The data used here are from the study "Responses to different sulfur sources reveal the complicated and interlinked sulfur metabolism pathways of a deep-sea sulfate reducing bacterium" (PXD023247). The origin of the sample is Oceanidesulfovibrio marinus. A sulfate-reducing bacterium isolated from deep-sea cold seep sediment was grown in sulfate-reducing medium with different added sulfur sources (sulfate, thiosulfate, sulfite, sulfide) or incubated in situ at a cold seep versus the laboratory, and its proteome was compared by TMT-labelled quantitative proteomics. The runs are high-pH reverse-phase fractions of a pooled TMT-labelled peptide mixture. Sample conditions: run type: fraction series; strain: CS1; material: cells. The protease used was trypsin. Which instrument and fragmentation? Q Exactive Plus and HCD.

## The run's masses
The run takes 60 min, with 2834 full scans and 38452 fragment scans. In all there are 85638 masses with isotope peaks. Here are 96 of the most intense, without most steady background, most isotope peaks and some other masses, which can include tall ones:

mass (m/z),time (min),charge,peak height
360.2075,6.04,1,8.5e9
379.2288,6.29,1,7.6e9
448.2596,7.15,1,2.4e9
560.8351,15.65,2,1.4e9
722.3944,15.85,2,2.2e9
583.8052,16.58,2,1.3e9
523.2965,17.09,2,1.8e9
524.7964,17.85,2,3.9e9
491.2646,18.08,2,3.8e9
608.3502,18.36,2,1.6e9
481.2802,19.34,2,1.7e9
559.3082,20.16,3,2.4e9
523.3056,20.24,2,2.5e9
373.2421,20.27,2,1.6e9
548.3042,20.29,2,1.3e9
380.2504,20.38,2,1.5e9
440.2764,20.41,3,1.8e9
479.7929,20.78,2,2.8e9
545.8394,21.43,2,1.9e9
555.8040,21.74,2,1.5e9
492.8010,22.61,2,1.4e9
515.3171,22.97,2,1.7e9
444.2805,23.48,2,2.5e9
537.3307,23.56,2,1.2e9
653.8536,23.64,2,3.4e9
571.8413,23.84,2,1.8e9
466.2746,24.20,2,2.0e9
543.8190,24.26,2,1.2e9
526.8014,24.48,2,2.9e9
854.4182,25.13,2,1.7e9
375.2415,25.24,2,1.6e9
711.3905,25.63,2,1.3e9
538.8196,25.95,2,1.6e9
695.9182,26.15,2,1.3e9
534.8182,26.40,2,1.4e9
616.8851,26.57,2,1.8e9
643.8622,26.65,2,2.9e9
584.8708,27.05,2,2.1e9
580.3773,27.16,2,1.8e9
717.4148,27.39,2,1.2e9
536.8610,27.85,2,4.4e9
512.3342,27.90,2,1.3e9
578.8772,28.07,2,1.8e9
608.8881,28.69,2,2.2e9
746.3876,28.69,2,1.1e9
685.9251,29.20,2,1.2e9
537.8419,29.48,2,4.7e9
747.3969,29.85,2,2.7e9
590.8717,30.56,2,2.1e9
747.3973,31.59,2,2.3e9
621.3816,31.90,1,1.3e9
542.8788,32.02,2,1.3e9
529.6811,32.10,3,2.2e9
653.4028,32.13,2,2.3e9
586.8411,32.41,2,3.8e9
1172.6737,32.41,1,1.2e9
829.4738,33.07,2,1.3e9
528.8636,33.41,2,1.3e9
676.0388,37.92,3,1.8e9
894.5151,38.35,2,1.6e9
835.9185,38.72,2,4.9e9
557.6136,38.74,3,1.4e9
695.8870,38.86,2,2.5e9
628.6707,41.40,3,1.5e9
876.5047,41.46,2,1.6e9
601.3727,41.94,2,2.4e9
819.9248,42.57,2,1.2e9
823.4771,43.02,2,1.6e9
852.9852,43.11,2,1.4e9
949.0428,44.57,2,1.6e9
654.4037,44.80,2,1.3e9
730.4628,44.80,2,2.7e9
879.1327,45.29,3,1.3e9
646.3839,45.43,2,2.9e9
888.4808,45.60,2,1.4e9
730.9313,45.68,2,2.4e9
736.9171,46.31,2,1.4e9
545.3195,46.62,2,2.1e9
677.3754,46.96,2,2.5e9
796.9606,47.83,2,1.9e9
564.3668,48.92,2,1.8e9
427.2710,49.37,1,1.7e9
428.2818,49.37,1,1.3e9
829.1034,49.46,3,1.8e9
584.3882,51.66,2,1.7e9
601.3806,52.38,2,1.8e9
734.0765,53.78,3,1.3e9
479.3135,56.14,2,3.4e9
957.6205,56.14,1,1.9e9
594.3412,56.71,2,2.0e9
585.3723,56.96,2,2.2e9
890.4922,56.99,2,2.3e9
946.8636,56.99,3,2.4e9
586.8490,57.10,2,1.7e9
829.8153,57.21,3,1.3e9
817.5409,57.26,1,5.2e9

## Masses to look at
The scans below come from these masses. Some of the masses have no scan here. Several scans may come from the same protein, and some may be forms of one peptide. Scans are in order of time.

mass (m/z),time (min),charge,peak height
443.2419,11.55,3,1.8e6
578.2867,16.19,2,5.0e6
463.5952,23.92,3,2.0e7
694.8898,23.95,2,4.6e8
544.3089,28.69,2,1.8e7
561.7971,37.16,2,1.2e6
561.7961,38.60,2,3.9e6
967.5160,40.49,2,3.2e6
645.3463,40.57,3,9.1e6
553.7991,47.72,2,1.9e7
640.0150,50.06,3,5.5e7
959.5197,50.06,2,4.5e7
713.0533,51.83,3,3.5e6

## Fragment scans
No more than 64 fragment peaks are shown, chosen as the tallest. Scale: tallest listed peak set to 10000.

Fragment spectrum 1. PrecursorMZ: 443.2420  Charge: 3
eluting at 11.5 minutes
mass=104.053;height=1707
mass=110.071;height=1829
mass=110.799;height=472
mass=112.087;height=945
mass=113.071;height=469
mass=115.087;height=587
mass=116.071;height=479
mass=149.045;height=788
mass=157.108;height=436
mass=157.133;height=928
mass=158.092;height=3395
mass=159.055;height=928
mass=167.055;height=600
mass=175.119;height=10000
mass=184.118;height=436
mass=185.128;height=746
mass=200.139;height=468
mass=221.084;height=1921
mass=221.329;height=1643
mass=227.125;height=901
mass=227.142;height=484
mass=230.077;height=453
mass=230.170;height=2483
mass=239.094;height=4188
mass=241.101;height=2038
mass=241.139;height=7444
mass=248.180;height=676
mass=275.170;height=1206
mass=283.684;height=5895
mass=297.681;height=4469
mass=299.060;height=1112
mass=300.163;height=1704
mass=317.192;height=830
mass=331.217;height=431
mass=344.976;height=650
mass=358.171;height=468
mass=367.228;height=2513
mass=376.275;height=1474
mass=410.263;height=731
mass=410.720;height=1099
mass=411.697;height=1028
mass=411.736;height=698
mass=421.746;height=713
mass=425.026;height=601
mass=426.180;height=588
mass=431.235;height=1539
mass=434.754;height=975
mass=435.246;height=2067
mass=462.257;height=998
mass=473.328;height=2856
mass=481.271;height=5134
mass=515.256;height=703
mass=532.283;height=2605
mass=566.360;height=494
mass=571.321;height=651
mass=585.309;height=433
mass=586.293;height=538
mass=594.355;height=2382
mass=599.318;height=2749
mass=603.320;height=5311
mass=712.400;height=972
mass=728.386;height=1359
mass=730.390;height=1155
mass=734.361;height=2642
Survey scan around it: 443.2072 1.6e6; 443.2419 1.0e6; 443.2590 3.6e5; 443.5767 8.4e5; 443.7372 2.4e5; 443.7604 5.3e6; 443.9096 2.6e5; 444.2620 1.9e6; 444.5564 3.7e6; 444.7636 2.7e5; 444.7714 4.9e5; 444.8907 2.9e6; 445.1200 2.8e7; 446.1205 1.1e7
Top candidate: [TMT6plex]-HNLMATNAAR (confidence 0.99)
Protein: Flagellin (DQK91_00320, A0A6P1ZKT9)
Labelled peaks:
mass=104.053;height=1707 [imm. M]
mass=110.071;height=1829 [imm. H]
mass=110.799;height=472 [?]
mass=112.087;height=945 [imm. R-NH3]
mass=113.071;height=469 [?]
mass=115.087;height=587 [?]
mass=116.071;height=479 [?]
mass=149.045;height=788 [?]
mass=157.108;height=436 [y1-H2O]
mass=157.133;height=928 [?]
mass=158.092;height=3395 [y1-NH3]
mass=159.055;height=928 [?]
mass=167.055;height=600 [?]
mass=175.119;height=10000 [y1]
mass=184.118;height=436 [b1++]
mass=185.128;height=746 [?]
mass=200.139;height=468 [?]
mass=221.084;height=1921 [?]
mass=221.329;height=1643 [?]
mass=227.125;height=901 [?]
mass=227.142;height=484 [?]
mass=230.077;height=453 [?]
mass=230.170;height=2483 [whole tag]
mass=239.094;height=4188 [?]
mass=241.101;height=2038 [?]
mass=241.139;height=7444 [b2++]
mass=248.180;height=676 [?]
mass=275.170;height=1206 [?]
mass=283.684;height=5895 [?]
mass=297.681;height=4469 [b3++]
mass=299.060;height=1112 [?]
mass=300.163;height=1704 [y3-NH3]
mass=317.192;height=830 [y3]
mass=331.217;height=431 [?]
mass=344.976;height=650 [?]
mass=358.171;height=468 [internal ATNA]
mass=367.228;height=2513 [b1]
mass=376.275;height=1474 [?]
mass=410.263;height=731 [?]
mass=410.720;height=1099 [?]
mass=411.697;height=1028 [?]
mass=411.736;height=698 [?]
mass=421.746;height=713 [?]
mass=425.026;height=601 [?]
mass=426.180;height=588 [?]
mass=431.235;height=1539 [y4]
mass=434.754;height=975 [?]
mass=435.246;height=2067 [?]
mass=462.257;height=998 [?]
mass=473.328;height=2856 [?]
mass=481.271;height=5134 [b2]
mass=515.256;height=703 [y5-NH3]
mass=532.283;height=2605 [y5]
mass=566.360;height=494 [a3]
mass=571.321;height=651 [?]
mass=585.309;height=433 [y6-H2O]
mass=586.293;height=538 [y6-NH3]
mass=594.355;height=2382 [b3]
mass=599.318;height=2749 [?]
mass=603.320;height=5311 [y6]
mass=712.400;height=972 [?]
mass=728.386;height=1359 [?]
mass=730.390;height=1155 [?]
mass=734.361;height=2642 [y7]

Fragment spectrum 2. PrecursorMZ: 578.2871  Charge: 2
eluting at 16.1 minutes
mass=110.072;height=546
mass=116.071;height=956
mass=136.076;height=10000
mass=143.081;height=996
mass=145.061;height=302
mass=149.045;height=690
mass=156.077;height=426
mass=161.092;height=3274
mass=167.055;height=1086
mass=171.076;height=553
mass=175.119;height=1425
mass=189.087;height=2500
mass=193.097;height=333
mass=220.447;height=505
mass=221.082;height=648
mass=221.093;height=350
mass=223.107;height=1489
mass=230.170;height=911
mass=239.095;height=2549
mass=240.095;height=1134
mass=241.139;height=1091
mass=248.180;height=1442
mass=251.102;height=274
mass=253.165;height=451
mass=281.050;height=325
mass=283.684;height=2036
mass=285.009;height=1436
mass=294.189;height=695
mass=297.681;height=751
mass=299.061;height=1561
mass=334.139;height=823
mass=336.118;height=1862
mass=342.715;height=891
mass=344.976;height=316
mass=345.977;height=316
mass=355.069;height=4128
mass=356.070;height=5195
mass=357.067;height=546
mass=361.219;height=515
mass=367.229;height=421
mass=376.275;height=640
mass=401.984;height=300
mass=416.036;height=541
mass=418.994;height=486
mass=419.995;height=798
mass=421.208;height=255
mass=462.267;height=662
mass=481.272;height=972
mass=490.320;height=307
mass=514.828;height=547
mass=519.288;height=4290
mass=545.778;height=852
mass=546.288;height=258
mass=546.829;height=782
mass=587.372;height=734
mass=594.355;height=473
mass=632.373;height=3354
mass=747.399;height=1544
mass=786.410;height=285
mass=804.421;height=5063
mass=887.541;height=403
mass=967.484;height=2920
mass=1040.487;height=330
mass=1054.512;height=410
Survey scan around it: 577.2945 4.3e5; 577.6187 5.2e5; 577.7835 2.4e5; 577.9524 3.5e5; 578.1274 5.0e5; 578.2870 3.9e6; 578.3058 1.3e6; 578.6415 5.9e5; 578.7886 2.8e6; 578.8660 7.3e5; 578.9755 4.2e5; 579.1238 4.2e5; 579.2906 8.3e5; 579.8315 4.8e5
Top candidate: TSYGDLGTSVR (confidence 0.99)
Protein: a variant or close relative of Flagellin (DQK91_00320, A0A6P1ZKT9)
Labelled peaks:
mass=110.072;height=546 [?]
mass=116.071;height=956 [?]
mass=136.076;height=10000 [imm. Y]
mass=143.081;height=996 [?]
mass=145.061;height=302 [?]
mass=149.045;height=690 [?]
mass=156.077;height=426 [?]
mass=161.092;height=3274 [a2]
mass=167.055;height=1086 [?]
mass=171.076;height=553 [b2-H2O]
mass=175.119;height=1425 [y1]
mass=189.087;height=2500 [b2]
mass=193.097;height=333 [internal YG-CO]
mass=220.447;height=505 [?]
mass=221.082;height=648 [?]
mass=221.093;height=350 [internal YG]
mass=223.107;height=1489 [internal SY-CO]
mass=230.170;height=911 [?]
mass=239.095;height=2549 [?]
mass=240.095;height=1134 [?]
mass=241.139;height=1091 [?]
mass=248.180;height=1442 [?]
mass=251.102;height=274 [internal SY]
mass=253.165;height=451 [?]
mass=281.050;height=325 [?]
mass=283.684;height=2036 [?]
mass=285.009;height=1436 [?]
mass=294.189;height=695 [?]
mass=297.681;height=751 [?]
mass=299.061;height=1561 [?]
mass=334.139;height=823 [b3-H2O]
mass=336.118;height=1862 [internal YGD]
mass=342.715;height=891 [?]
mass=344.976;height=316 [?]
mass=345.977;height=316 [?]
mass=355.069;height=4128 [?]
mass=356.070;height=5195 [?]
mass=357.067;height=546 [?]
mass=361.219;height=515 [y3]
mass=367.229;height=421 [?]
mass=376.275;height=640 [?]
mass=401.984;height=300 [?]
mass=416.036;height=541 [?]
mass=418.994;height=486 [?]
mass=419.995;height=798 [?]
mass=421.208;height=255 [?]
mass=462.267;height=662 [y4]
mass=481.272;height=972 [?]
mass=490.320;height=307 [?]
mass=514.828;height=547 [?]
mass=519.288;height=4290 [y5]
mass=545.778;height=852 [?]
mass=546.288;height=258 [?]
mass=546.829;height=782 [?]
mass=587.372;height=734 [?]
mass=594.355;height=473 [?]
mass=632.373;height=3354 [y6]
mass=747.399;height=1544 [y7]
mass=786.410;height=285 [y8-H2O]
mass=804.421;height=5063 [y8]
mass=887.541;height=403 [?]
mass=967.484;height=2920 [y9]
mass=1040.487;height=330 [?]
mass=1054.512;height=410 [y10]

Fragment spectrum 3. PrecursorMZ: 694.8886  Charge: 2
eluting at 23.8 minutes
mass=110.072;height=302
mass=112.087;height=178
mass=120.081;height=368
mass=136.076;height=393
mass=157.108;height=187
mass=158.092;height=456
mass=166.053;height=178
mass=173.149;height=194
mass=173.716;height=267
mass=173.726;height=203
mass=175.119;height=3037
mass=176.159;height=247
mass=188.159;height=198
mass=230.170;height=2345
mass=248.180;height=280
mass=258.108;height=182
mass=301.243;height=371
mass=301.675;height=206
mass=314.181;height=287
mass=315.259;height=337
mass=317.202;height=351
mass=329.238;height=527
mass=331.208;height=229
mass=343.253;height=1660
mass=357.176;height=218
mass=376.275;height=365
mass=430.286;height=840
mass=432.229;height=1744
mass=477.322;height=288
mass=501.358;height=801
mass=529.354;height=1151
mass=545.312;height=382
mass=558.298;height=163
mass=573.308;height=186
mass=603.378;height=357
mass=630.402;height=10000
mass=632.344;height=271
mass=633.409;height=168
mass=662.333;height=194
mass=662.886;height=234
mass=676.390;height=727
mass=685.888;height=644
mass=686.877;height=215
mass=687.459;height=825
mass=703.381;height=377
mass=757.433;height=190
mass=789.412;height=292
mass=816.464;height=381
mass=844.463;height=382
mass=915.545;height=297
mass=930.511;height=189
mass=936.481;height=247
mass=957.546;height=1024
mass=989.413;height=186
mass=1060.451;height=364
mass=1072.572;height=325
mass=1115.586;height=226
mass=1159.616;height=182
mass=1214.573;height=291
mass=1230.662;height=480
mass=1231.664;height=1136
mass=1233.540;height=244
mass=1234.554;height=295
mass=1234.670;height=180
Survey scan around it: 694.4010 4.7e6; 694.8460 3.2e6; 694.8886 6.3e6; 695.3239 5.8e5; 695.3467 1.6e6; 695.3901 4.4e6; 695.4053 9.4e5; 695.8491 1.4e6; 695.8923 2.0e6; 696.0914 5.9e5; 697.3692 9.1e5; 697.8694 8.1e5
Top candidate: [TMT6plex]-SDISALNQGVR (confidence 0.99)
Protein: a variant or close relative of Flagellin (DQK91_00320, A0A6P1ZKT9)
Labelled peaks:
mass=110.072;height=302 [?]
mass=112.087;height=178 [imm. R-NH3]
mass=120.081;height=368 [?]
mass=136.076;height=393 [?]
mass=157.108;height=187 [y1-H2O]
mass=158.092;height=456 [y1-NH3]
mass=166.053;height=178 [?]
mass=173.149;height=194 [?]
mass=173.716;height=267 [?]
mass=173.726;height=203 [?]
mass=175.119;height=3037 [y1]
mass=176.159;height=247 [?]
mass=188.159;height=198 [?]
mass=230.170;height=2345 [whole tag]
mass=248.180;height=280 [?]
mass=258.108;height=182 [?]
mass=301.243;height=371 [?]
mass=301.675;height=206 [?]
mass=314.181;height=287 [y3-NH3]
mass=315.259;height=337 [?]
mass=317.202;height=351 [b1]
mass=329.238;height=527 [?]
mass=331.208;height=229 [y3]
mass=343.253;height=1660 [?]
mass=357.176;height=218 [?]
mass=376.275;height=365 [?]
mass=430.286;height=840 [?]
mass=432.229;height=1744 [b2]
mass=477.322;height=288 [?]
mass=501.358;height=801 [?]
mass=529.354;height=1151 [?]
mass=545.312;height=382 [b3]
mass=558.298;height=163 [?]
mass=573.308;height=186 [y5]
mass=603.378;height=357 [?]
mass=630.402;height=10000 [?]
mass=632.344;height=271 [b4]
mass=633.409;height=168 [?]
mass=662.333;height=194 [?]
mass=662.886;height=234 [?]
mass=676.390;height=727 [?]
mass=685.888;height=644 [p-H2O++]
mass=686.877;height=215 [?]
mass=687.459;height=825 [?]
mass=703.381;height=377 [b5]
mass=757.433;height=190 [y7]
mass=789.412;height=292 [?]
mass=816.464;height=381 [b6]
mass=844.463;height=382 [y8]
mass=915.545;height=297 [?]
mass=930.511;height=189 [b7]
mass=936.481;height=247 [?]
mass=957.546;height=1024 [y9]
mass=989.413;height=186 [?]
mass=1060.451;height=364 [?]
mass=1072.572;height=325 [y10]
mass=1115.586;height=226 [b9]
mass=1159.616;height=182 [?]
mass=1214.573;height=291 [?]
mass=1230.662;height=480 [?]
mass=1231.664;height=1136 [?]
mass=1233.540;height=244 [?]
mass=1234.554;height=295 [?]
mass=1234.670;height=180 [?]

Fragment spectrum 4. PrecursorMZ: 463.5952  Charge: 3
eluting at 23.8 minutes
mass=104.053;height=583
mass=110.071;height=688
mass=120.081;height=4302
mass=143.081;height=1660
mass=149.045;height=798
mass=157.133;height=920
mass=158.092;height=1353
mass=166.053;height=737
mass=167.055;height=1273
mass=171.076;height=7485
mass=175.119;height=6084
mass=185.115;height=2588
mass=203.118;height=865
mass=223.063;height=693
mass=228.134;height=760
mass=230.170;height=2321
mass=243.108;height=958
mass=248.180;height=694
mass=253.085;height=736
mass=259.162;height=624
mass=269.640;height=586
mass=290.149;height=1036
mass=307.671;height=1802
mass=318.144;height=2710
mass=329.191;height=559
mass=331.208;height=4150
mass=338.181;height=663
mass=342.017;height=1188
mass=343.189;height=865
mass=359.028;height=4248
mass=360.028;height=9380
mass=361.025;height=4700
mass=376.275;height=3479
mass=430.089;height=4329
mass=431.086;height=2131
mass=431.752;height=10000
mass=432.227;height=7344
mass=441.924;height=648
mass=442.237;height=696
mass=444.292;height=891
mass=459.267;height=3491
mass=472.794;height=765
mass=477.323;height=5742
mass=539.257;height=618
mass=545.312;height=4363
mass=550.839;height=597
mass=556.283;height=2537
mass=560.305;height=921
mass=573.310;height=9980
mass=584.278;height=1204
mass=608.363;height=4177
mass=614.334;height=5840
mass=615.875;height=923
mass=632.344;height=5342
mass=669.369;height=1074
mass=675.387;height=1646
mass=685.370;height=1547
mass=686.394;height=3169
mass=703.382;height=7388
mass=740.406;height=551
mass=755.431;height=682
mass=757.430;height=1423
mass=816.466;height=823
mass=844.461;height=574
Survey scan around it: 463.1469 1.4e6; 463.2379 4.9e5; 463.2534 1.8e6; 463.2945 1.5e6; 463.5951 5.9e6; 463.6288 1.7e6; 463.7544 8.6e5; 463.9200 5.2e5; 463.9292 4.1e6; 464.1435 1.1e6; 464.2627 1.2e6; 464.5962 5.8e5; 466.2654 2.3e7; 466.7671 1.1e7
Same neutral mass as scan 3, in a different charge state and at about the same time. The peaks in common include scan 3's b4, b5, b6, y1, y3, y5, y7 and y8.
Top candidate: [TMT6plex]-SDISALNQGVR (confidence 0.99)
Protein: a variant or close relative of Flagellin (DQK91_00320, A0A6P1ZKT9)
Labelled peaks:
mass=104.053;height=583 [?]
mass=110.071;height=688 [?]
mass=120.081;height=4302 [?]
mass=143.081;height=1660 [?]
mass=149.045;height=798 [?]
mass=157.133;height=920 [?]
mass=158.092;height=1353 [y1-NH3]
mass=166.053;height=737 [?]
mass=167.055;height=1273 [?]
mass=171.076;height=7485 [?]
mass=175.119;height=6084 [y1]
mass=185.115;height=2588 [?]
mass=203.118;height=865 [?]
mass=223.063;height=693 [?]
mass=228.134;height=760 [internal LN]
mass=230.170;height=2321 [whole tag]
mass=243.108;height=958 [internal NQ]
mass=248.180;height=694 [?]
mass=253.085;height=736 [?]
mass=259.162;height=624 [?]
mass=269.640;height=586 [?]
mass=290.149;height=1036 [?]
mass=307.671;height=1802 [?]
mass=318.144;height=2710 [?]
mass=329.191;height=559 [?]
mass=331.208;height=4150 [y3]
mass=338.181;height=663 [?]
mass=342.017;height=1188 [?]
mass=343.189;height=865 [?]
mass=359.028;height=4248 [?]
mass=360.028;height=9380 [?]
mass=361.025;height=4700 [?]
mass=376.275;height=3479 [?]
mass=430.089;height=4329 [?]
mass=431.086;height=2131 [?]
mass=431.752;height=10000 [?]
mass=432.227;height=7344 [b2]
mass=441.924;height=648 [?]
mass=442.237;height=696 [y4-NH3]
mass=444.292;height=891 [?]
mass=459.267;height=3491 [y4]
mass=472.794;height=765 [?]
mass=477.323;height=5742 [?]
mass=539.257;height=618 [?]
mass=545.312;height=4363 [b3]
mass=550.839;height=597 [?]
mass=556.283;height=2537 [y5-NH3]
mass=560.305;height=921 [?]
mass=573.310;height=9980 [y5]
mass=584.278;height=1204 [?]
mass=608.363;height=4177 [?]
mass=614.334;height=5840 [b4-H2O]
mass=615.875;height=923 [?]
mass=632.344;height=5342 [b4]
mass=669.369;height=1074 [y6-NH3]
mass=675.387;height=1646 [a5]
mass=685.370;height=1547 [b5-H2O]
mass=686.394;height=3169 [y6]
mass=703.382;height=7388 [b5]
mass=740.406;height=551 [y7-NH3]
mass=755.431;height=682 [?]
mass=757.430;height=1423 [y7]
mass=816.466;height=823 [b6]
mass=844.461;height=574 [y8]

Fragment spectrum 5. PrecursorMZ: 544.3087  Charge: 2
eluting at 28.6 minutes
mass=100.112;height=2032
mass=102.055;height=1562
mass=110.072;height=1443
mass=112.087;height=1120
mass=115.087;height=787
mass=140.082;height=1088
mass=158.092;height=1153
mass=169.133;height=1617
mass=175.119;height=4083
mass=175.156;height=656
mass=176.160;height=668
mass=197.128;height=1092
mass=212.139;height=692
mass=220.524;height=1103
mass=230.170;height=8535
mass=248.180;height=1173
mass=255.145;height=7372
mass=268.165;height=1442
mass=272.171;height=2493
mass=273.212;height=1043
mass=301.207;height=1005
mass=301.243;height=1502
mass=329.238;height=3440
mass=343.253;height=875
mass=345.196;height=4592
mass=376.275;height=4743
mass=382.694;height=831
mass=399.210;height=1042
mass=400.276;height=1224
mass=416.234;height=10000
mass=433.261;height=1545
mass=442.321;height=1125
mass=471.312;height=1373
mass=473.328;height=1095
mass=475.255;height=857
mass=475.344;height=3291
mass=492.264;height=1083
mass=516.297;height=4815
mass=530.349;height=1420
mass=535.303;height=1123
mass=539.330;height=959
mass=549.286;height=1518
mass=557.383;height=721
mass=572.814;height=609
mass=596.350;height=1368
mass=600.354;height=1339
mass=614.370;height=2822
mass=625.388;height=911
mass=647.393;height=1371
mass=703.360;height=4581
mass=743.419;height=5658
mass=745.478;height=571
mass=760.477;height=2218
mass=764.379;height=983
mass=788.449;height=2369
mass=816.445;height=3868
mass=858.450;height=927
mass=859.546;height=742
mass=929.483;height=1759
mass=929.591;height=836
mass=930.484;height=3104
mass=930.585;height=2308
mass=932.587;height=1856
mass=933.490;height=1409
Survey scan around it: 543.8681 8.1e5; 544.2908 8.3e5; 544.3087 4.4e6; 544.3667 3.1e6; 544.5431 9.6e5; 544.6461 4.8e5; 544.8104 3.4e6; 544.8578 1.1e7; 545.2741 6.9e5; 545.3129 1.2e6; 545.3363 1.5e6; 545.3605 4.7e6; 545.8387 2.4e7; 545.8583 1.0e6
Top candidate: [TMT6plex]-DFGPGIPR (confidence 0.99)
Protein: histidine kinase (DQK91_16105, A0A6P1ZE84)
Labelled peaks:
mass=100.112;height=2032 [?]
mass=102.055;height=1562 [?]
mass=110.072;height=1443 [?]
mass=112.087;height=1120 [imm. R-NH3]
mass=115.087;height=787 [?]
mass=140.082;height=1088 [?]
mass=158.092;height=1153 [y1-NH3]
mass=169.133;height=1617 [?]
mass=175.119;height=4083 [y1]
mass=175.156;height=656 [?]
mass=176.160;height=668 [?]
mass=197.128;height=1092 [?]
mass=212.139;height=692 [?]
mass=220.524;height=1103 [?]
mass=230.170;height=8535 [whole tag]
mass=248.180;height=1173 [?]
mass=255.145;height=7372 [y2-NH3]
mass=268.165;height=1442 [internal PGI]
mass=272.171;height=2493 [y2]
mass=273.212;height=1043 [?]
mass=301.207;height=1005 [?]
mass=301.243;height=1502 [?]
mass=329.238;height=3440 [?]
mass=343.253;height=875 [?]
mass=345.196;height=4592 [b1]
mass=376.275;height=4743 [?]
mass=382.694;height=831 [?]
mass=399.210;height=1042 [?]
mass=400.276;height=1224 [?]
mass=416.234;height=10000 [?]
mass=433.261;height=1545 [?]
mass=442.321;height=1125 [?]
mass=471.312;height=1373 [?]
mass=473.328;height=1095 [?]
mass=475.255;height=857 [?]
mass=475.344;height=3291 [?]
mass=492.264;height=1083 [b2]
mass=516.297;height=4815 [?]
mass=530.349;height=1420 [?]
mass=535.303;height=1123 [p-H2O++]
mass=539.330;height=959 [y5]
mass=549.286;height=1518 [b3]
mass=557.383;height=721 [?]
mass=572.814;height=609 [?]
mass=596.350;height=1368 [y6]
mass=600.354;height=1339 [?]
mass=614.370;height=2822 [?]
mass=625.388;height=911 [?]
mass=647.393;height=1371 [?]
mass=703.360;height=4581 [b5]
mass=743.419;height=5658 [y7]
mass=745.478;height=571 [?]
mass=760.477;height=2218 [?]
mass=764.379;height=983 [?]
mass=788.449;height=2369 [a6]
mass=816.445;height=3868 [b6]
mass=858.450;height=927 [?]
mass=859.546;height=742 [?]
mass=929.483;height=1759 [?]
mass=929.591;height=836 [?]
mass=930.484;height=3104 [?]
mass=930.585;height=2308 [?]
mass=932.587;height=1856 [?]
mass=933.490;height=1409 [?]

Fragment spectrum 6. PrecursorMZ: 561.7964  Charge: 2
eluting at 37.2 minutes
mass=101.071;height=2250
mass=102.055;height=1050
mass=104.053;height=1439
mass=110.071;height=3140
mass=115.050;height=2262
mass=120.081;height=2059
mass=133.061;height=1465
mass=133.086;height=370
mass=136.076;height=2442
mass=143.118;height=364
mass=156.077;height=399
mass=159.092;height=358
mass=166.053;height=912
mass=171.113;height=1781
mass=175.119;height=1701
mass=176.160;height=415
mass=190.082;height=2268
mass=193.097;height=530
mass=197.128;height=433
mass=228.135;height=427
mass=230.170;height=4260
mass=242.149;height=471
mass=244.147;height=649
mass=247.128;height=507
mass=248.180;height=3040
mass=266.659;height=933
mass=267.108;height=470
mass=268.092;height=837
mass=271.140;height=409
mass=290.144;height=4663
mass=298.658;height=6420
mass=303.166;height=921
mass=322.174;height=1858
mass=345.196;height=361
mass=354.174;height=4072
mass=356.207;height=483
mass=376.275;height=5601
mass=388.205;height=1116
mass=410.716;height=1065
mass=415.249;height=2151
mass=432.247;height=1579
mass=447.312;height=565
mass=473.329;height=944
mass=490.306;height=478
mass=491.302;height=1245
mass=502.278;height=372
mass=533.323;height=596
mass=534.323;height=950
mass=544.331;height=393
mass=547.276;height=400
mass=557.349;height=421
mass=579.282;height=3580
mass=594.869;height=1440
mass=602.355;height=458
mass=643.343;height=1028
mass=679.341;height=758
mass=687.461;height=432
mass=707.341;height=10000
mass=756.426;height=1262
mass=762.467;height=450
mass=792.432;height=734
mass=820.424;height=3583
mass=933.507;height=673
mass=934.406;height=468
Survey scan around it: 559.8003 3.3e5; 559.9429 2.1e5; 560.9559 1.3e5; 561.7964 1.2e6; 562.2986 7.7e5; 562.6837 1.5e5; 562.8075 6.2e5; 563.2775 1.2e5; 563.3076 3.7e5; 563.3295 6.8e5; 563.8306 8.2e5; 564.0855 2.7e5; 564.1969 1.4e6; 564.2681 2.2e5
Top candidate: [TMT6plex]-MAM[Oxidation]QLLGGG (confidence 0.98)
Protein: Flagellin (DQK91_00320, A0A6P1ZKT9)
Labelled peaks:
mass=101.071;height=2250 [imm. Q]
mass=102.055;height=1050 [?]
mass=104.053;height=1439 [imm. M]
mass=110.071;height=3140 [?]
mass=115.050;height=2262 [y2-H2O]
mass=120.081;height=2059 [?]
mass=133.061;height=1465 [y2]
mass=133.086;height=370 [?]
mass=136.076;height=2442 [?]
mass=143.118;height=364 [?]
mass=156.077;height=399 [?]
mass=159.092;height=358 [?]
mass=166.053;height=912 [?]
mass=171.113;height=1781 [?]
mass=175.119;height=1701 [?]
mass=176.160;height=415 [?]
mass=190.082;height=2268 [y3]
mass=193.097;height=530 [?]
mass=197.128;height=433 [?]
mass=228.135;height=427 [internal LGG]
mass=230.170;height=4260 [whole tag]
mass=242.149;height=471 [?]
mass=244.147;height=649 [?]
mass=247.128;height=507 [?]
mass=248.180;height=3040 [?]
mass=266.659;height=933 [?]
mass=267.108;height=470 [?]
mass=268.092;height=837 [?]
mass=271.140;height=409 [?]
mass=290.144;height=4663 [?]
mass=298.658;height=6420 [?]
mass=303.166;height=921 [y4]
mass=322.174;height=1858 [?]
mass=345.196;height=361 [?]
mass=354.174;height=4072 [?]
mass=356.207;height=483 [?]
mass=376.275;height=5601 [?]
mass=388.205;height=1116 [?]
mass=410.716;height=1065 [?]
mass=415.249;height=2151 [?]
mass=432.247;height=1579 [b2]
mass=447.312;height=565 [?]
mass=473.329;height=944 [?]
mass=490.306;height=478 [?]
mass=491.302;height=1245 [?]
mass=502.278;height=372 [?]
mass=533.323;height=596 [?]
mass=534.323;height=950 [?]
mass=544.331;height=393 [?]
mass=547.276;height=400 [?]
mass=557.349;height=421 [?]
mass=579.282;height=3580 [b3]
mass=594.869;height=1440 [?]
mass=602.355;height=458 [?]
mass=643.343;height=1028 [b4-CH4SO]
mass=679.341;height=758 [a4]
mass=687.461;height=432 [?]
mass=707.341;height=10000 [b4]
mass=756.426;height=1262 [b5-CH4SO]
mass=762.467;height=450 [?]
mass=792.432;height=734 [a5]
mass=820.424;height=3583 [b5]
mass=933.507;height=673 [b6]
mass=934.406;height=468 [?]

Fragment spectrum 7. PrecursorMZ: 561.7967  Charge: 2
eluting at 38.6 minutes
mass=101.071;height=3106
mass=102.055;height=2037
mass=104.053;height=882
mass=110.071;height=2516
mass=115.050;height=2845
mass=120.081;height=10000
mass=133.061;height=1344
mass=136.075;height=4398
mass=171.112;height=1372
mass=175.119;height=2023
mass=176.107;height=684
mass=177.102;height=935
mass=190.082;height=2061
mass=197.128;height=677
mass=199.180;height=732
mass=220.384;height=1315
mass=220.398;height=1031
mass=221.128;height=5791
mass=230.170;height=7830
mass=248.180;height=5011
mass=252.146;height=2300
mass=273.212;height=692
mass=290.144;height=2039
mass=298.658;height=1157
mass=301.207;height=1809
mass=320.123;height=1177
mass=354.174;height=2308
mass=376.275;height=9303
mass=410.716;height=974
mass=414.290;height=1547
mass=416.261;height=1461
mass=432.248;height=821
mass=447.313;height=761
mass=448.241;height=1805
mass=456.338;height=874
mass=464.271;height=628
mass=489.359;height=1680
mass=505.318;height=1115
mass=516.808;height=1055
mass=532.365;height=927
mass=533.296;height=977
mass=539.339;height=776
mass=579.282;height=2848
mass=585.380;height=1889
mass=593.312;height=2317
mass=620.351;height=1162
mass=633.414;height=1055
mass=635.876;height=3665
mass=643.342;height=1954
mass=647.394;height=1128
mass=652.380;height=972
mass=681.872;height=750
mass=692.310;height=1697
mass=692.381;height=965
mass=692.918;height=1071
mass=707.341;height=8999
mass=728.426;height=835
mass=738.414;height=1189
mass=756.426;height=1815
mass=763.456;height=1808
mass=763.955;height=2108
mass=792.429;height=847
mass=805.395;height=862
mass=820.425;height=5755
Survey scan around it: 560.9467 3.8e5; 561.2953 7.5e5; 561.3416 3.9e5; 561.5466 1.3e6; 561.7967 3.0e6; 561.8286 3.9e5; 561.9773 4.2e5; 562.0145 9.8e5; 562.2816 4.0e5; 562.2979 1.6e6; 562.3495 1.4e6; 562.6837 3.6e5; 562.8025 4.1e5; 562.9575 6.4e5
The same precursor as scan 6. A modification may sit on another residue here, which would move the fragments between the two sites. Recurring here: scan 6's b3, b4, b5, y2 and y3.
Top candidate: [TMT6plex]-M[Oxidation]AMQLLGGG (confidence 0.55); or [TMT6plex]-MAM[Oxidation]QLLGGG (confidence 0.40)
Protein: Flagellin (DQK91_00320, A0A6P1ZKT9)
Labelled peaks for the leading candidate:
mass=101.071;height=3106 [imm. Q]
mass=102.055;height=2037 [?]
mass=104.053;height=882 [imm. M]
mass=110.071;height=2516 [?]
mass=115.050;height=2845 [y2-H2O]
mass=120.081;height=10000 [?]
mass=133.061;height=1344 [y2]
mass=136.075;height=4398 [?]
mass=171.112;height=1372 [?]
mass=175.119;height=2023 [?]
mass=176.107;height=684 [?]
mass=177.102;height=935 [?]
mass=190.082;height=2061 [y3]
mass=197.128;height=677 [?]
mass=199.180;height=732 [?]
mass=220.384;height=1315 [?]
mass=220.398;height=1031 [?]
mass=221.128;height=5791 [?]
mass=230.170;height=7830 [whole tag]
mass=248.180;height=5011 [?]
mass=252.146;height=2300 [?]
mass=273.212;height=692 [?]
mass=290.144;height=2039 [?]
mass=298.658;height=1157 [?]
mass=301.207;height=1809 [?]
mass=320.123;height=1177 [?]
mass=354.174;height=2308 [?]
mass=376.275;height=9303 [?]
mass=410.716;height=974 [?]
mass=414.290;height=1547 [?]
mass=416.261;height=1461 [?]
mass=432.248;height=821 [?]
mass=447.313;height=761 [?]
mass=448.241;height=1805 [b2]
mass=456.338;height=874 [?]
mass=464.271;height=628 [?]
mass=489.359;height=1680 [?]
mass=505.318;height=1115 [?]
mass=516.808;height=1055 [?]
mass=532.365;height=927 [?]
mass=533.296;height=977 [?]
mass=539.339;height=776 [?]
mass=579.282;height=2848 [b3]
mass=585.380;height=1889 [?]
mass=593.312;height=2317 [?]
mass=620.351;height=1162 [?]
mass=633.414;height=1055 [?]
mass=635.876;height=3665 [?]
mass=643.342;height=1954 [b4-CH4SO]
mass=647.394;height=1128 [?]
mass=652.380;height=972 [?]
mass=681.872;height=750 [?]
mass=692.310;height=1697 [?]
mass=692.381;height=965 [?]
mass=692.918;height=1071 [?]
mass=707.341;height=8999 [b4]
mass=728.426;height=835 [?]
mass=738.414;height=1189 [?]
mass=756.426;height=1815 [b5-CH4SO]
mass=763.456;height=1808 [?]
mass=763.955;height=2108 [?]
mass=792.429;height=847 [a5]
mass=805.395;height=862 [?]
mass=820.425;height=5755 [b5]

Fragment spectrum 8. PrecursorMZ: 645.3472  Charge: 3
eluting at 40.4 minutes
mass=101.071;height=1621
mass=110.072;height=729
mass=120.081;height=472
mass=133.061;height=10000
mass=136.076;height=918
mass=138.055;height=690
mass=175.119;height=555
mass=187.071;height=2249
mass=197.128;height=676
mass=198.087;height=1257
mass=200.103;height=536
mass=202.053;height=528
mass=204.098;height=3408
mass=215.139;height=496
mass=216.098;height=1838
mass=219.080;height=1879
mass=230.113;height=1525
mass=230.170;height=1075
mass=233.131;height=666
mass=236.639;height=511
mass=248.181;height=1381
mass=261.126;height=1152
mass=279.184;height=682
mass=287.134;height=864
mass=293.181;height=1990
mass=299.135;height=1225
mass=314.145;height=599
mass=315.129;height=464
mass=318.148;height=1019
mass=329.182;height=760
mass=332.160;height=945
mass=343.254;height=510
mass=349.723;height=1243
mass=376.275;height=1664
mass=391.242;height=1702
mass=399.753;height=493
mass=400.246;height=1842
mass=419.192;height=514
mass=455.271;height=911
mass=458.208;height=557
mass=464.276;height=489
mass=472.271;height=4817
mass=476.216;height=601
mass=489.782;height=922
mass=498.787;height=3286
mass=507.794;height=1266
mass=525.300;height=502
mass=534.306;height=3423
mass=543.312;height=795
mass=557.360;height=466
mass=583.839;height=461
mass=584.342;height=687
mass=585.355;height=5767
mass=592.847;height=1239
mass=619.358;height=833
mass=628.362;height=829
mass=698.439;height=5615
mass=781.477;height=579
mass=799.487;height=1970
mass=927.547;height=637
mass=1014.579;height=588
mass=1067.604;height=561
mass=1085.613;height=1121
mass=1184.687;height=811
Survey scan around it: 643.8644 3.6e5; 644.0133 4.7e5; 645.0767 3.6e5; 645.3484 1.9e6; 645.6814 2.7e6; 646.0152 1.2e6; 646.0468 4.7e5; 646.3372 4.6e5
Top candidate: [TMT6plex]-NQILTQSAVAM[Oxidation]LSQAN (confidence 0.99)
Protein: Flagellin (DQK91_00320, A0A6P1ZKT9)
Labelled peaks:
mass=101.071;height=1621 [imm. Q]
mass=110.072;height=729 [?]
mass=120.081;height=472 [?]
mass=133.061;height=10000 [y1]
mass=136.076;height=918 [?]
mass=138.055;height=690 [?]
mass=175.119;height=555 [?]
mass=187.071;height=2249 [y2-NH3]
mass=197.128;height=676 [internal LT-H2O]
mass=198.087;height=1257 [internal QS-H2O]
mass=200.103;height=536 [internal QA]
mass=202.053;height=528 [?]
mass=204.098;height=3408 [y2]
mass=215.139;height=496 [internal LT]
mass=216.098;height=1838 [internal QS]
mass=219.080;height=1879 [internal AM[Oxidation]]
mass=230.113;height=1525 [internal TQ]
mass=230.170;height=1075 [whole tag]
mass=233.131;height=666 [internal M[Oxidation]L-CO]
mass=236.639;height=511 [?]
mass=248.181;height=1381 [?]
mass=261.126;height=1152 [internal M[Oxidation]L]
mass=279.184;height=682 [?]
mass=287.134;height=864 [internal QSA]
mass=293.181;height=1990 [?]
mass=299.135;height=1225 [?]
mass=314.145;height=599 [y3-H2O]
mass=315.129;height=464 [y3-NH3]
mass=318.148;height=1019 [internal VAM[Oxidation]]
mass=329.182;height=760 [internal LSQ]
mass=332.160;height=945 [y3]
mass=343.254;height=510 [?]
mass=349.723;height=1243 [?]
mass=376.275;height=1664 [?]
mass=391.242;height=1702 [?]
mass=399.753;height=493 [?]
mass=400.246;height=1842 [?]
mass=419.192;height=514 [y4]
mass=455.271;height=911 [?]
mass=458.208;height=557 [?]
mass=464.276;height=489 [?]
mass=472.271;height=4817 [b2]
mass=476.216;height=601 [internal M[Oxidation]LSQ]
mass=489.782;height=922 [?]
mass=498.787;height=3286 [?]
mass=507.794;height=1266 [?]
mass=525.300;height=502 [?]
mass=534.306;height=3423 [?]
mass=543.312;height=795 [?]
mass=557.360;height=466 [a3]
mass=583.839;height=461 [?]
mass=584.342;height=687 [?]
mass=585.355;height=5767 [b3]
mass=592.847;height=1239 [?]
mass=619.358;height=833 [?]
mass=628.362;height=829 [?]
mass=698.439;height=5615 [b4]
mass=781.477;height=579 [b5-H2O]
mass=799.487;height=1970 [b5]
mass=927.547;height=637 [b6]
mass=1014.579;height=588 [b7]
mass=1067.604;height=561 [b8-H2O]
mass=1085.613;height=1121 [b8]
mass=1184.687;height=811 [b9]

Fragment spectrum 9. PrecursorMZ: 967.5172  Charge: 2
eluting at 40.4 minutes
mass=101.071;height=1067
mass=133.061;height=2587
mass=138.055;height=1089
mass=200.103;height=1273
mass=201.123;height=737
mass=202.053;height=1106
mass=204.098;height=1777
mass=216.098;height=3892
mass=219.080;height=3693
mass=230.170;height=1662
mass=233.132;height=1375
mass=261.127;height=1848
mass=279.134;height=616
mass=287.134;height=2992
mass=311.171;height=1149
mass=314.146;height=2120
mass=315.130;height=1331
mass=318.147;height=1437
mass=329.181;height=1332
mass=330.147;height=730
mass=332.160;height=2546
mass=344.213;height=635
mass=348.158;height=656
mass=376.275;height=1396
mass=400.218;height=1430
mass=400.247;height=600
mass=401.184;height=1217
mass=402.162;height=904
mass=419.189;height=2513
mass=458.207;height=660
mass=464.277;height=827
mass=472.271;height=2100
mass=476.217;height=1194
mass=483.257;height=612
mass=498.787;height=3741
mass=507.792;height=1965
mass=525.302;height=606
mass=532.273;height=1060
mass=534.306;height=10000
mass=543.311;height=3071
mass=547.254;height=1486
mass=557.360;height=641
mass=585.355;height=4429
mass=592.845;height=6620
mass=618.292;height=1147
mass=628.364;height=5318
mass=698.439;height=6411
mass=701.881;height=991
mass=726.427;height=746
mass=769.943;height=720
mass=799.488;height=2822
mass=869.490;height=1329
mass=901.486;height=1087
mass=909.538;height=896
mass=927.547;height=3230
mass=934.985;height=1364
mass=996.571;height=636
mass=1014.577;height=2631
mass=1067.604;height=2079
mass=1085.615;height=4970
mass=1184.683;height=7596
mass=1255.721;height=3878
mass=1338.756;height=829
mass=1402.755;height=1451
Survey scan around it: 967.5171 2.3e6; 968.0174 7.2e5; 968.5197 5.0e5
The same neutral mass as scan 8, in a different charge state and at about the same time. The peaks in common include that scan's b6, b7, b8, b9, y1, y2, y3 and y4.
Top candidate: [TMT6plex]-NQILTQSAVAM[Oxidation]LSQAN (confidence 0.99)
Protein: Flagellin (DQK91_00320, A0A6P1ZKT9)
Labelled peaks:
mass=101.071;height=1067 [imm. Q]
mass=133.061;height=2587 [y1]
mass=138.055;height=1089 [?]
mass=200.103;height=1273 [internal QA]
mass=201.123;height=737 [internal LS]
mass=202.053;height=1106 [?]
mass=204.098;height=1777 [y2]
mass=216.098;height=3892 [internal QS]
mass=219.080;height=3693 [internal AM[Oxidation]]
mass=230.170;height=1662 [whole tag]
mass=233.132;height=1375 [internal M[Oxidation]L-CO]
mass=261.127;height=1848 [internal M[Oxidation]L]
mass=279.134;height=616 [?]
mass=287.134;height=2992 [internal QSA]
mass=311.171;height=1149 [internal LSQ-H2O]
mass=314.146;height=2120 [y3-H2O]
mass=315.130;height=1331 [y3-NH3]
mass=318.147;height=1437 [internal VAM[Oxidation]]
mass=329.181;height=1332 [internal LSQ]
mass=330.147;height=730 [internal M[Oxidation]LS-H2O]
mass=332.160;height=2546 [y3]
mass=344.213;height=635 [b1]
mass=348.158;height=656 [internal M[Oxidation]LS]
mass=376.275;height=1396 [?]
mass=400.218;height=1430 [internal LSQA]
mass=400.247;height=600 [?]
mass=401.184;height=1217 [?]
mass=402.162;height=904 [y4-NH3]
mass=419.189;height=2513 [y4]
mass=458.207;height=660 [?]
mass=464.277;height=827 [?]
mass=472.271;height=2100 [b2]
mass=476.217;height=1194 [internal M[Oxidation]LSQ]
mass=483.257;height=612 [?]
mass=498.787;height=3741 [?]
mass=507.792;height=1965 [?]
mass=525.302;height=606 [?]
mass=532.273;height=1060 [y5]
mass=534.306;height=10000 [?]
mass=543.311;height=3071 [?]
mass=547.254;height=1486 [?]
mass=557.360;height=641 [a3]
mass=585.355;height=4429 [b3]
mass=592.845;height=6620 [?]
mass=618.292;height=1147 [?]
mass=628.364;height=5318 [?]
mass=698.439;height=6411 [b4]
mass=701.881;height=991 [?]
mass=726.427;height=746 [?]
mass=769.943;height=720 [?]
mass=799.488;height=2822 [b5]
mass=869.490;height=1329 [?]
mass=901.486;height=1087 [?]
mass=909.538;height=896 [b6-H2O]
mass=927.547;height=3230 [b6]
mass=934.985;height=1364 [?]
mass=996.571;height=636 [b7-H2O]
mass=1014.577;height=2631 [b7]
mass=1067.604;height=2079 [b8-H2O]
mass=1085.615;height=4970 [b8]
mass=1184.683;height=7596 [b9]
mass=1255.721;height=3878 [b10]
mass=1338.756;height=829 [b11-CH4SO]
mass=1402.755;height=1451 [b11]

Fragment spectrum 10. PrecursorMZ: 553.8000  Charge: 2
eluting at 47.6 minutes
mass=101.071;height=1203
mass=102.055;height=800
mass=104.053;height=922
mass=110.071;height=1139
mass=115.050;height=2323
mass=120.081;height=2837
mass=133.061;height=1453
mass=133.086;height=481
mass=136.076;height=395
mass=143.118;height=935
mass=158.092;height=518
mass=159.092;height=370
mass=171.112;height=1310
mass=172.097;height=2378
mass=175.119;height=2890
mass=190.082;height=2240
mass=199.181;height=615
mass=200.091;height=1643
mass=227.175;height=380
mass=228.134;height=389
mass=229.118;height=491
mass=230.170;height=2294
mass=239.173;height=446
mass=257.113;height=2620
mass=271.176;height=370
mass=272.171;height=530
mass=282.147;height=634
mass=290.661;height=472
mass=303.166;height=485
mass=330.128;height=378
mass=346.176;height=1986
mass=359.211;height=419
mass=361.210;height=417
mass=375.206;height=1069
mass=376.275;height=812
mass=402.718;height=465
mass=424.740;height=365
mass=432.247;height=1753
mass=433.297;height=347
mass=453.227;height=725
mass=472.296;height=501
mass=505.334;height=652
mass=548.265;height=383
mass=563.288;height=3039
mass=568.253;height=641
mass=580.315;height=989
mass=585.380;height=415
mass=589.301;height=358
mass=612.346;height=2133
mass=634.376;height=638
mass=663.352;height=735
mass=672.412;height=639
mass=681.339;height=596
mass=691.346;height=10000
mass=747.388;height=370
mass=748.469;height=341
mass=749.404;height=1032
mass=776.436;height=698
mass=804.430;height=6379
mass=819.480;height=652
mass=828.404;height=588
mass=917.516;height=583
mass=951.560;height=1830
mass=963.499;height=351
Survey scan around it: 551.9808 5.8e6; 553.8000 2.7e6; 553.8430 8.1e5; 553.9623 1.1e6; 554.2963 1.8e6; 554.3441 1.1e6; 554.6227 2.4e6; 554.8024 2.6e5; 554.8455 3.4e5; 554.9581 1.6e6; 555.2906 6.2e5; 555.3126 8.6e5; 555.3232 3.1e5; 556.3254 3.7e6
Relative to scan 6, the neutral mass is about 15.99 Da lighter. The peaks in common include scan 6's b2, y2, y3 and y4. Moved by the same mass: scan 6's b3 to 563.288, b4 to 691.346, b5 to 804.430, b6 to 917.516.
Top candidate: [TMT6plex]-MAMQLLGGG (confidence 0.99)
Protein: Flagellin (DQK91_00320, A0A6P1ZKT9)
Labelled peaks:
mass=101.071;height=1203 [imm. Q]
mass=102.055;height=800 [?]
mass=104.053;height=922 [imm. M]
mass=110.071;height=1139 [?]
mass=115.050;height=2323 [y2-H2O]
mass=120.081;height=2837 [?]
mass=133.061;height=1453 [y2]
mass=133.086;height=481 [?]
mass=136.076;height=395 [?]
mass=143.118;height=935 [?]
mass=158.092;height=518 [?]
mass=159.092;height=370 [?]
mass=171.112;height=1310 [?]
mass=172.097;height=2378 [?]
mass=175.119;height=2890 [?]
mass=190.082;height=2240 [y3]
mass=199.181;height=615 [?]
mass=200.091;height=1643 [?]
mass=227.175;height=380 [?]
mass=228.134;height=389 [internal LGG]
mass=229.118;height=491 [?]
mass=230.170;height=2294 [whole tag]
mass=239.173;height=446 [?]
mass=257.113;height=2620 [?]
mass=271.176;height=370 [?]
mass=272.171;height=530 [?]
mass=282.147;height=634 [?]
mass=290.661;height=472 [?]
mass=303.166;height=485 [y4]
mass=330.128;height=378 [?]
mass=346.176;height=1986 [?]
mass=359.211;height=419 [?]
mass=361.210;height=417 [b1]
mass=375.206;height=1069 [?]
mass=376.275;height=812 [?]
mass=402.718;height=465 [?]
mass=424.740;height=365 [?]
mass=432.247;height=1753 [b2]
mass=433.297;height=347 [?]
mass=453.227;height=725 [?]
mass=472.296;height=501 [?]
mass=505.334;height=652 [?]
mass=548.265;height=383 [?]
mass=563.288;height=3039 [b3]
mass=568.253;height=641 [?]
mass=580.315;height=989 [?]
mass=585.380;height=415 [?]
mass=589.301;height=358 [?]
mass=612.346;height=2133 [?]
mass=634.376;height=638 [?]
mass=663.352;height=735 [a4]
mass=672.412;height=639 [?]
mass=681.339;height=596 [?]
mass=691.346;height=10000 [b4]
mass=747.388;height=370 [?]
mass=748.469;height=341 [?]
mass=749.404;height=1032 [?]
mass=776.436;height=698 [a5]
mass=804.430;height=6379 [b5]
mass=819.480;height=652 [?]
mass=828.404;height=588 [?]
mass=917.516;height=583 [b6]
mass=951.560;height=1830 [?]
mass=963.499;height=351 [?]

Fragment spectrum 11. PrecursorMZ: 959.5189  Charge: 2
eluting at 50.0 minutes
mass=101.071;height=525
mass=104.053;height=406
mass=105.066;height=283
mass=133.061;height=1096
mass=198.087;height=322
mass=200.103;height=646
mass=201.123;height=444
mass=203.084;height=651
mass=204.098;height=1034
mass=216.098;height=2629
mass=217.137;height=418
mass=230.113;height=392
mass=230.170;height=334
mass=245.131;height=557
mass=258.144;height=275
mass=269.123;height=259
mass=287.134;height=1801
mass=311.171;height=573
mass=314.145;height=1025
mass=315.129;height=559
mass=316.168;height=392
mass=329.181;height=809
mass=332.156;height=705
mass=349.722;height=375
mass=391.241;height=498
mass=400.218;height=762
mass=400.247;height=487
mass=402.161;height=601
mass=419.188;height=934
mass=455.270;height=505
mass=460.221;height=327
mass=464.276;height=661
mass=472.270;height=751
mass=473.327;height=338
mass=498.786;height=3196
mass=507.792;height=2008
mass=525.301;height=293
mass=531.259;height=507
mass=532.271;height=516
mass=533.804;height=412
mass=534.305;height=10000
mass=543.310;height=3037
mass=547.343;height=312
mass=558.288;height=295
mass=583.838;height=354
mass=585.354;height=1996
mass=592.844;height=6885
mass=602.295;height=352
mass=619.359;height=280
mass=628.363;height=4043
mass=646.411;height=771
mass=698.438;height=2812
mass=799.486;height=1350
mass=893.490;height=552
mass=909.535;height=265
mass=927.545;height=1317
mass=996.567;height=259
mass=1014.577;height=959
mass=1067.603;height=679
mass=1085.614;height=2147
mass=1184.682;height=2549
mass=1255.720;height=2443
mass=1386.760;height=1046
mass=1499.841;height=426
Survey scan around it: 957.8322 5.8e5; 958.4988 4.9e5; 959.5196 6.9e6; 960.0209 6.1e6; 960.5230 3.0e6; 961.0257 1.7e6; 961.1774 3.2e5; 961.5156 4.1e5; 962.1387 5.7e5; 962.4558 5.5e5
Against scan 8, the neutral mass is about 16.00 Da lighter. The peaks in common include scan 8's b6, b7, b8, b9, y1, y2, y3 and y4.
Top candidate: [TMT6plex]-NQILTQSAVAMLSQAN (confidence 0.99)
Protein: Flagellin (DQK91_00320, A0A6P1ZKT9)
Labelled peaks:
mass=101.071;height=525 [imm. Q]
mass=104.053;height=406 [imm. M]
mass=105.066;height=283 [?]
mass=133.061;height=1096 [y1]
mass=198.087;height=322 [?]
mass=200.103;height=646 [?]
mass=201.123;height=444 [?]
mass=203.084;height=651 [?]
mass=204.098;height=1034 [y2]
mass=216.098;height=2629 [?]
mass=217.137;height=418 [?]
mass=230.113;height=392 [?]
mass=230.170;height=334 [whole tag]
mass=245.131;height=557 [?]
mass=258.144;height=275 [internal SAV]
mass=269.123;height=259 [internal QSA-H2O]
mass=287.134;height=1801 [internal QSA]
mass=311.171;height=573 [internal LSQ-H2O]
mass=314.145;height=1025 [y3-H2O]
mass=315.129;height=559 [y3-NH3]
mass=316.168;height=392 [internal AML]
mass=329.181;height=809 [internal LSQ]
mass=332.156;height=705 [y3]
mass=349.722;height=375 [?]
mass=391.241;height=498 [?]
mass=400.218;height=762 [internal LSQA]
mass=400.247;height=487 [?]
mass=402.161;height=601 [y4-NH3]
mass=419.188;height=934 [y4]
mass=455.270;height=505 [?]
mass=460.221;height=327 [internal MLSQ]
mass=464.276;height=661 [?]
mass=472.270;height=751 [b2]
mass=473.327;height=338 [?]
mass=498.786;height=3196 [?]
mass=507.792;height=2008 [?]
mass=525.301;height=293 [?]
mass=531.259;height=507 [?]
mass=532.271;height=516 [y5]
mass=533.804;height=412 [?]
mass=534.305;height=10000 [?]
mass=543.310;height=3037 [?]
mass=547.343;height=312 [?]
mass=558.288;height=295 [?]
mass=583.838;height=354 [?]
mass=585.354;height=1996 [b3]
mass=592.844;height=6885 [?]
mass=602.295;height=352 [?]
mass=619.359;height=280 [?]
mass=628.363;height=4043 [?]
mass=646.411;height=771 [?]
mass=698.438;height=2812 [b4]
mass=799.486;height=1350 [b5]
mass=893.490;height=552 [?]
mass=909.535;height=265 [b6-H2O]
mass=927.545;height=1317 [b6]
mass=996.567;height=259 [b7-H2O]
mass=1014.577;height=959 [b7]
mass=1067.603;height=679 [b8-H2O]
mass=1085.614;height=2147 [b8]
mass=1184.682;height=2549 [b9]
mass=1255.720;height=2443 [b10]
mass=1386.760;height=1046 [b11]
mass=1499.841;height=426 [b12]

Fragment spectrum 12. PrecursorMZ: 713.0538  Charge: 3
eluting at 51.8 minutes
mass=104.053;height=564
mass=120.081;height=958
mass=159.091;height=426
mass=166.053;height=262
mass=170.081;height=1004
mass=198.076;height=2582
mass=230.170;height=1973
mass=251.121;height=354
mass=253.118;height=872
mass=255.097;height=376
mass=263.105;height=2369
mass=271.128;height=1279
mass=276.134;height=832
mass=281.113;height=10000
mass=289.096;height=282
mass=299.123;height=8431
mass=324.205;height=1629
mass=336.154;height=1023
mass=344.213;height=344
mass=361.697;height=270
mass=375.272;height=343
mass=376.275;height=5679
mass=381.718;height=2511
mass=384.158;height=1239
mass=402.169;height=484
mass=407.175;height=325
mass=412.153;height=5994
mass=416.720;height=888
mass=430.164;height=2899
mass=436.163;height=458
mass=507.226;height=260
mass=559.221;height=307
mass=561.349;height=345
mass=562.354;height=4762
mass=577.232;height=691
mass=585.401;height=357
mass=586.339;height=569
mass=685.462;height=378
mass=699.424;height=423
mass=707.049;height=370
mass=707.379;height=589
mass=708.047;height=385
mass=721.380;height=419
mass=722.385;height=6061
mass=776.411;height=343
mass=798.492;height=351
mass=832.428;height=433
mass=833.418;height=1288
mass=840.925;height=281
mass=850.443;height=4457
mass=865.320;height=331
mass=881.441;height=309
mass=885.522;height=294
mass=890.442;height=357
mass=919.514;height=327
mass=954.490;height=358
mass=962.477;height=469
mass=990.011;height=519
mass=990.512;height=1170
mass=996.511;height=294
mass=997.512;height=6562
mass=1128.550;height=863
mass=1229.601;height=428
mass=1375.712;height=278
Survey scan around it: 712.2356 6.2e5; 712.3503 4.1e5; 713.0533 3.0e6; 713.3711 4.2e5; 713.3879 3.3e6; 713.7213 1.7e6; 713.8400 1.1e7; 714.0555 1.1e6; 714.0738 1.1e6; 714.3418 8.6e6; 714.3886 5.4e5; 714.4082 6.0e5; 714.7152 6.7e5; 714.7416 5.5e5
Top candidate: [TMT6plex]-NLELVSMLMDDRDK[TMT6plex] (confidence 0.99)
Protein: histidine kinase (DQK91_16105, A0A6P1ZE84)
Labelled peaks:
mass=104.053;height=564 [imm. M]
mass=120.081;height=958 [?]
mass=159.091;height=426 [?]
mass=166.053;height=262 [?]
mass=170.081;height=1004 [?]
mass=198.076;height=2582 [?]
mass=230.170;height=1973 [whole tag]
mass=251.121;height=354 [?]
mass=253.118;height=872 [?]
mass=255.097;height=376 [?]
mass=263.105;height=2369 [?]
mass=271.128;height=1279 [?]
mass=276.134;height=832 [?]
mass=281.113;height=10000 [?]
mass=289.096;height=282 [?]
mass=299.123;height=8431 [?]
mass=324.205;height=1629 [y3++]
mass=336.154;height=1023 [?]
mass=344.213;height=344 [b1]
mass=361.697;height=270 [?]
mass=375.272;height=343 [?]
mass=376.275;height=5679 [y1]
mass=381.718;height=2511 [y4++]
mass=384.158;height=1239 [?]
mass=402.169;height=484 [?]
mass=407.175;height=325 [?]
mass=412.153;height=5994 [?]
mass=416.720;height=888 [?]
mass=430.164;height=2899 [?]
mass=436.163;height=458 [?]
mass=507.226;height=260 [?]
mass=559.221;height=307 [?]
mass=561.349;height=345 [?]
mass=562.354;height=4762 [?]
mass=577.232;height=691 [?]
mass=585.401;height=357 [?]
mass=586.339;height=569 [b3]
mass=685.462;height=378 [?]
mass=699.424;height=423 [b4]
mass=707.049;height=370 [p-H2O+++]
mass=707.379;height=589 [p-NH3+++]
mass=708.047;height=385 [?]
mass=721.380;height=419 [?]
mass=722.385;height=6061 [?]
mass=776.411;height=343 [y11++]
mass=798.492;height=351 [b5]
mass=832.428;height=433 [?]
mass=833.418;height=1288 [?]
mass=840.925;height=281 [y12++]
mass=850.443;height=4457 [?]
mass=865.320;height=331 [?]
mass=881.441;height=309 [b13++]
mass=885.522;height=294 [b6]
mass=890.442;height=357 [?]
mass=919.514;height=327 [?]
mass=954.490;height=358 [?]
mass=962.477;height=469 [?]
mass=990.011;height=519 [?]
mass=990.512;height=1170 [?]
mass=996.511;height=294 [?]
mass=997.512;height=6562 [?]
mass=1128.550;height=863 [?]
mass=1229.601;height=428 [?]
mass=1375.712;height=278 [b10]

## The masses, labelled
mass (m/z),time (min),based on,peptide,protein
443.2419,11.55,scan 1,[TMT6plex]-HNLMATNAAR,Flagellin (A0A6P1ZKT9)
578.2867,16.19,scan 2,TSYGDLGTSVR,a variant or close relative of Flagellin (A0A6P1ZKT9)
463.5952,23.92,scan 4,[TMT6plex]-SDISALNQGVR,a variant or close relative of Flagellin (A0A6P1ZKT9)
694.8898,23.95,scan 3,[TMT6plex]-SDISALNQGVR,a variant or close relative of Flagellin (A0A6P1ZKT9)
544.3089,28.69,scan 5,[TMT6plex]-DFGPGIPR,histidine kinase (A0A6P1ZE84)
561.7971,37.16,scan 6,[TMT6plex]-MAM[Oxidation]QLLGGG,Flagellin (A0A6P1ZKT9)
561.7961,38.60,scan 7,[TMT6plex]-M[Oxidation]AMQLLGGG (site uncertain),Flagellin (A0A6P1ZKT9)
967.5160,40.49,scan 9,[TMT6plex]-NQILTQSAVAM[Oxidation]LSQAN,Flagellin (A0A6P1ZKT9)
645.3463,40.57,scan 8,[TMT6plex]-NQILTQSAVAM[Oxidation]LSQAN,Flagellin (A0A6P1ZKT9)
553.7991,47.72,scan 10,[TMT6plex]-MAMQLLGGG,Flagellin (A0A6P1ZKT9)
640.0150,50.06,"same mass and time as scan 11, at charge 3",[TMT6plex]-NQILTQSAVAMLSQAN,Flagellin (A0A6P1ZKT9)
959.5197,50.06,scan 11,[TMT6plex]-NQILTQSAVAMLSQAN,Flagellin (A0A6P1ZKT9)
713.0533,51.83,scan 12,[TMT6plex]-NLELVSMLMDDRDK[TMT6plex],histidine kinase (A0A6P1ZE84)

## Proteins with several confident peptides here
- Scans 1, 2, 3, 4, 6, 7, 8, 9, 10 and 11: 5 peptides of Flagellin (DQK91_00320, A0A6P1ZKT9) or of its close relatives.
- Scans 5 and 12: 2 peptides of histidine kinase (DQK91_16105, A0A6P1ZE84). These scans cover residues 48-61 and 515-522 of its 598 residues.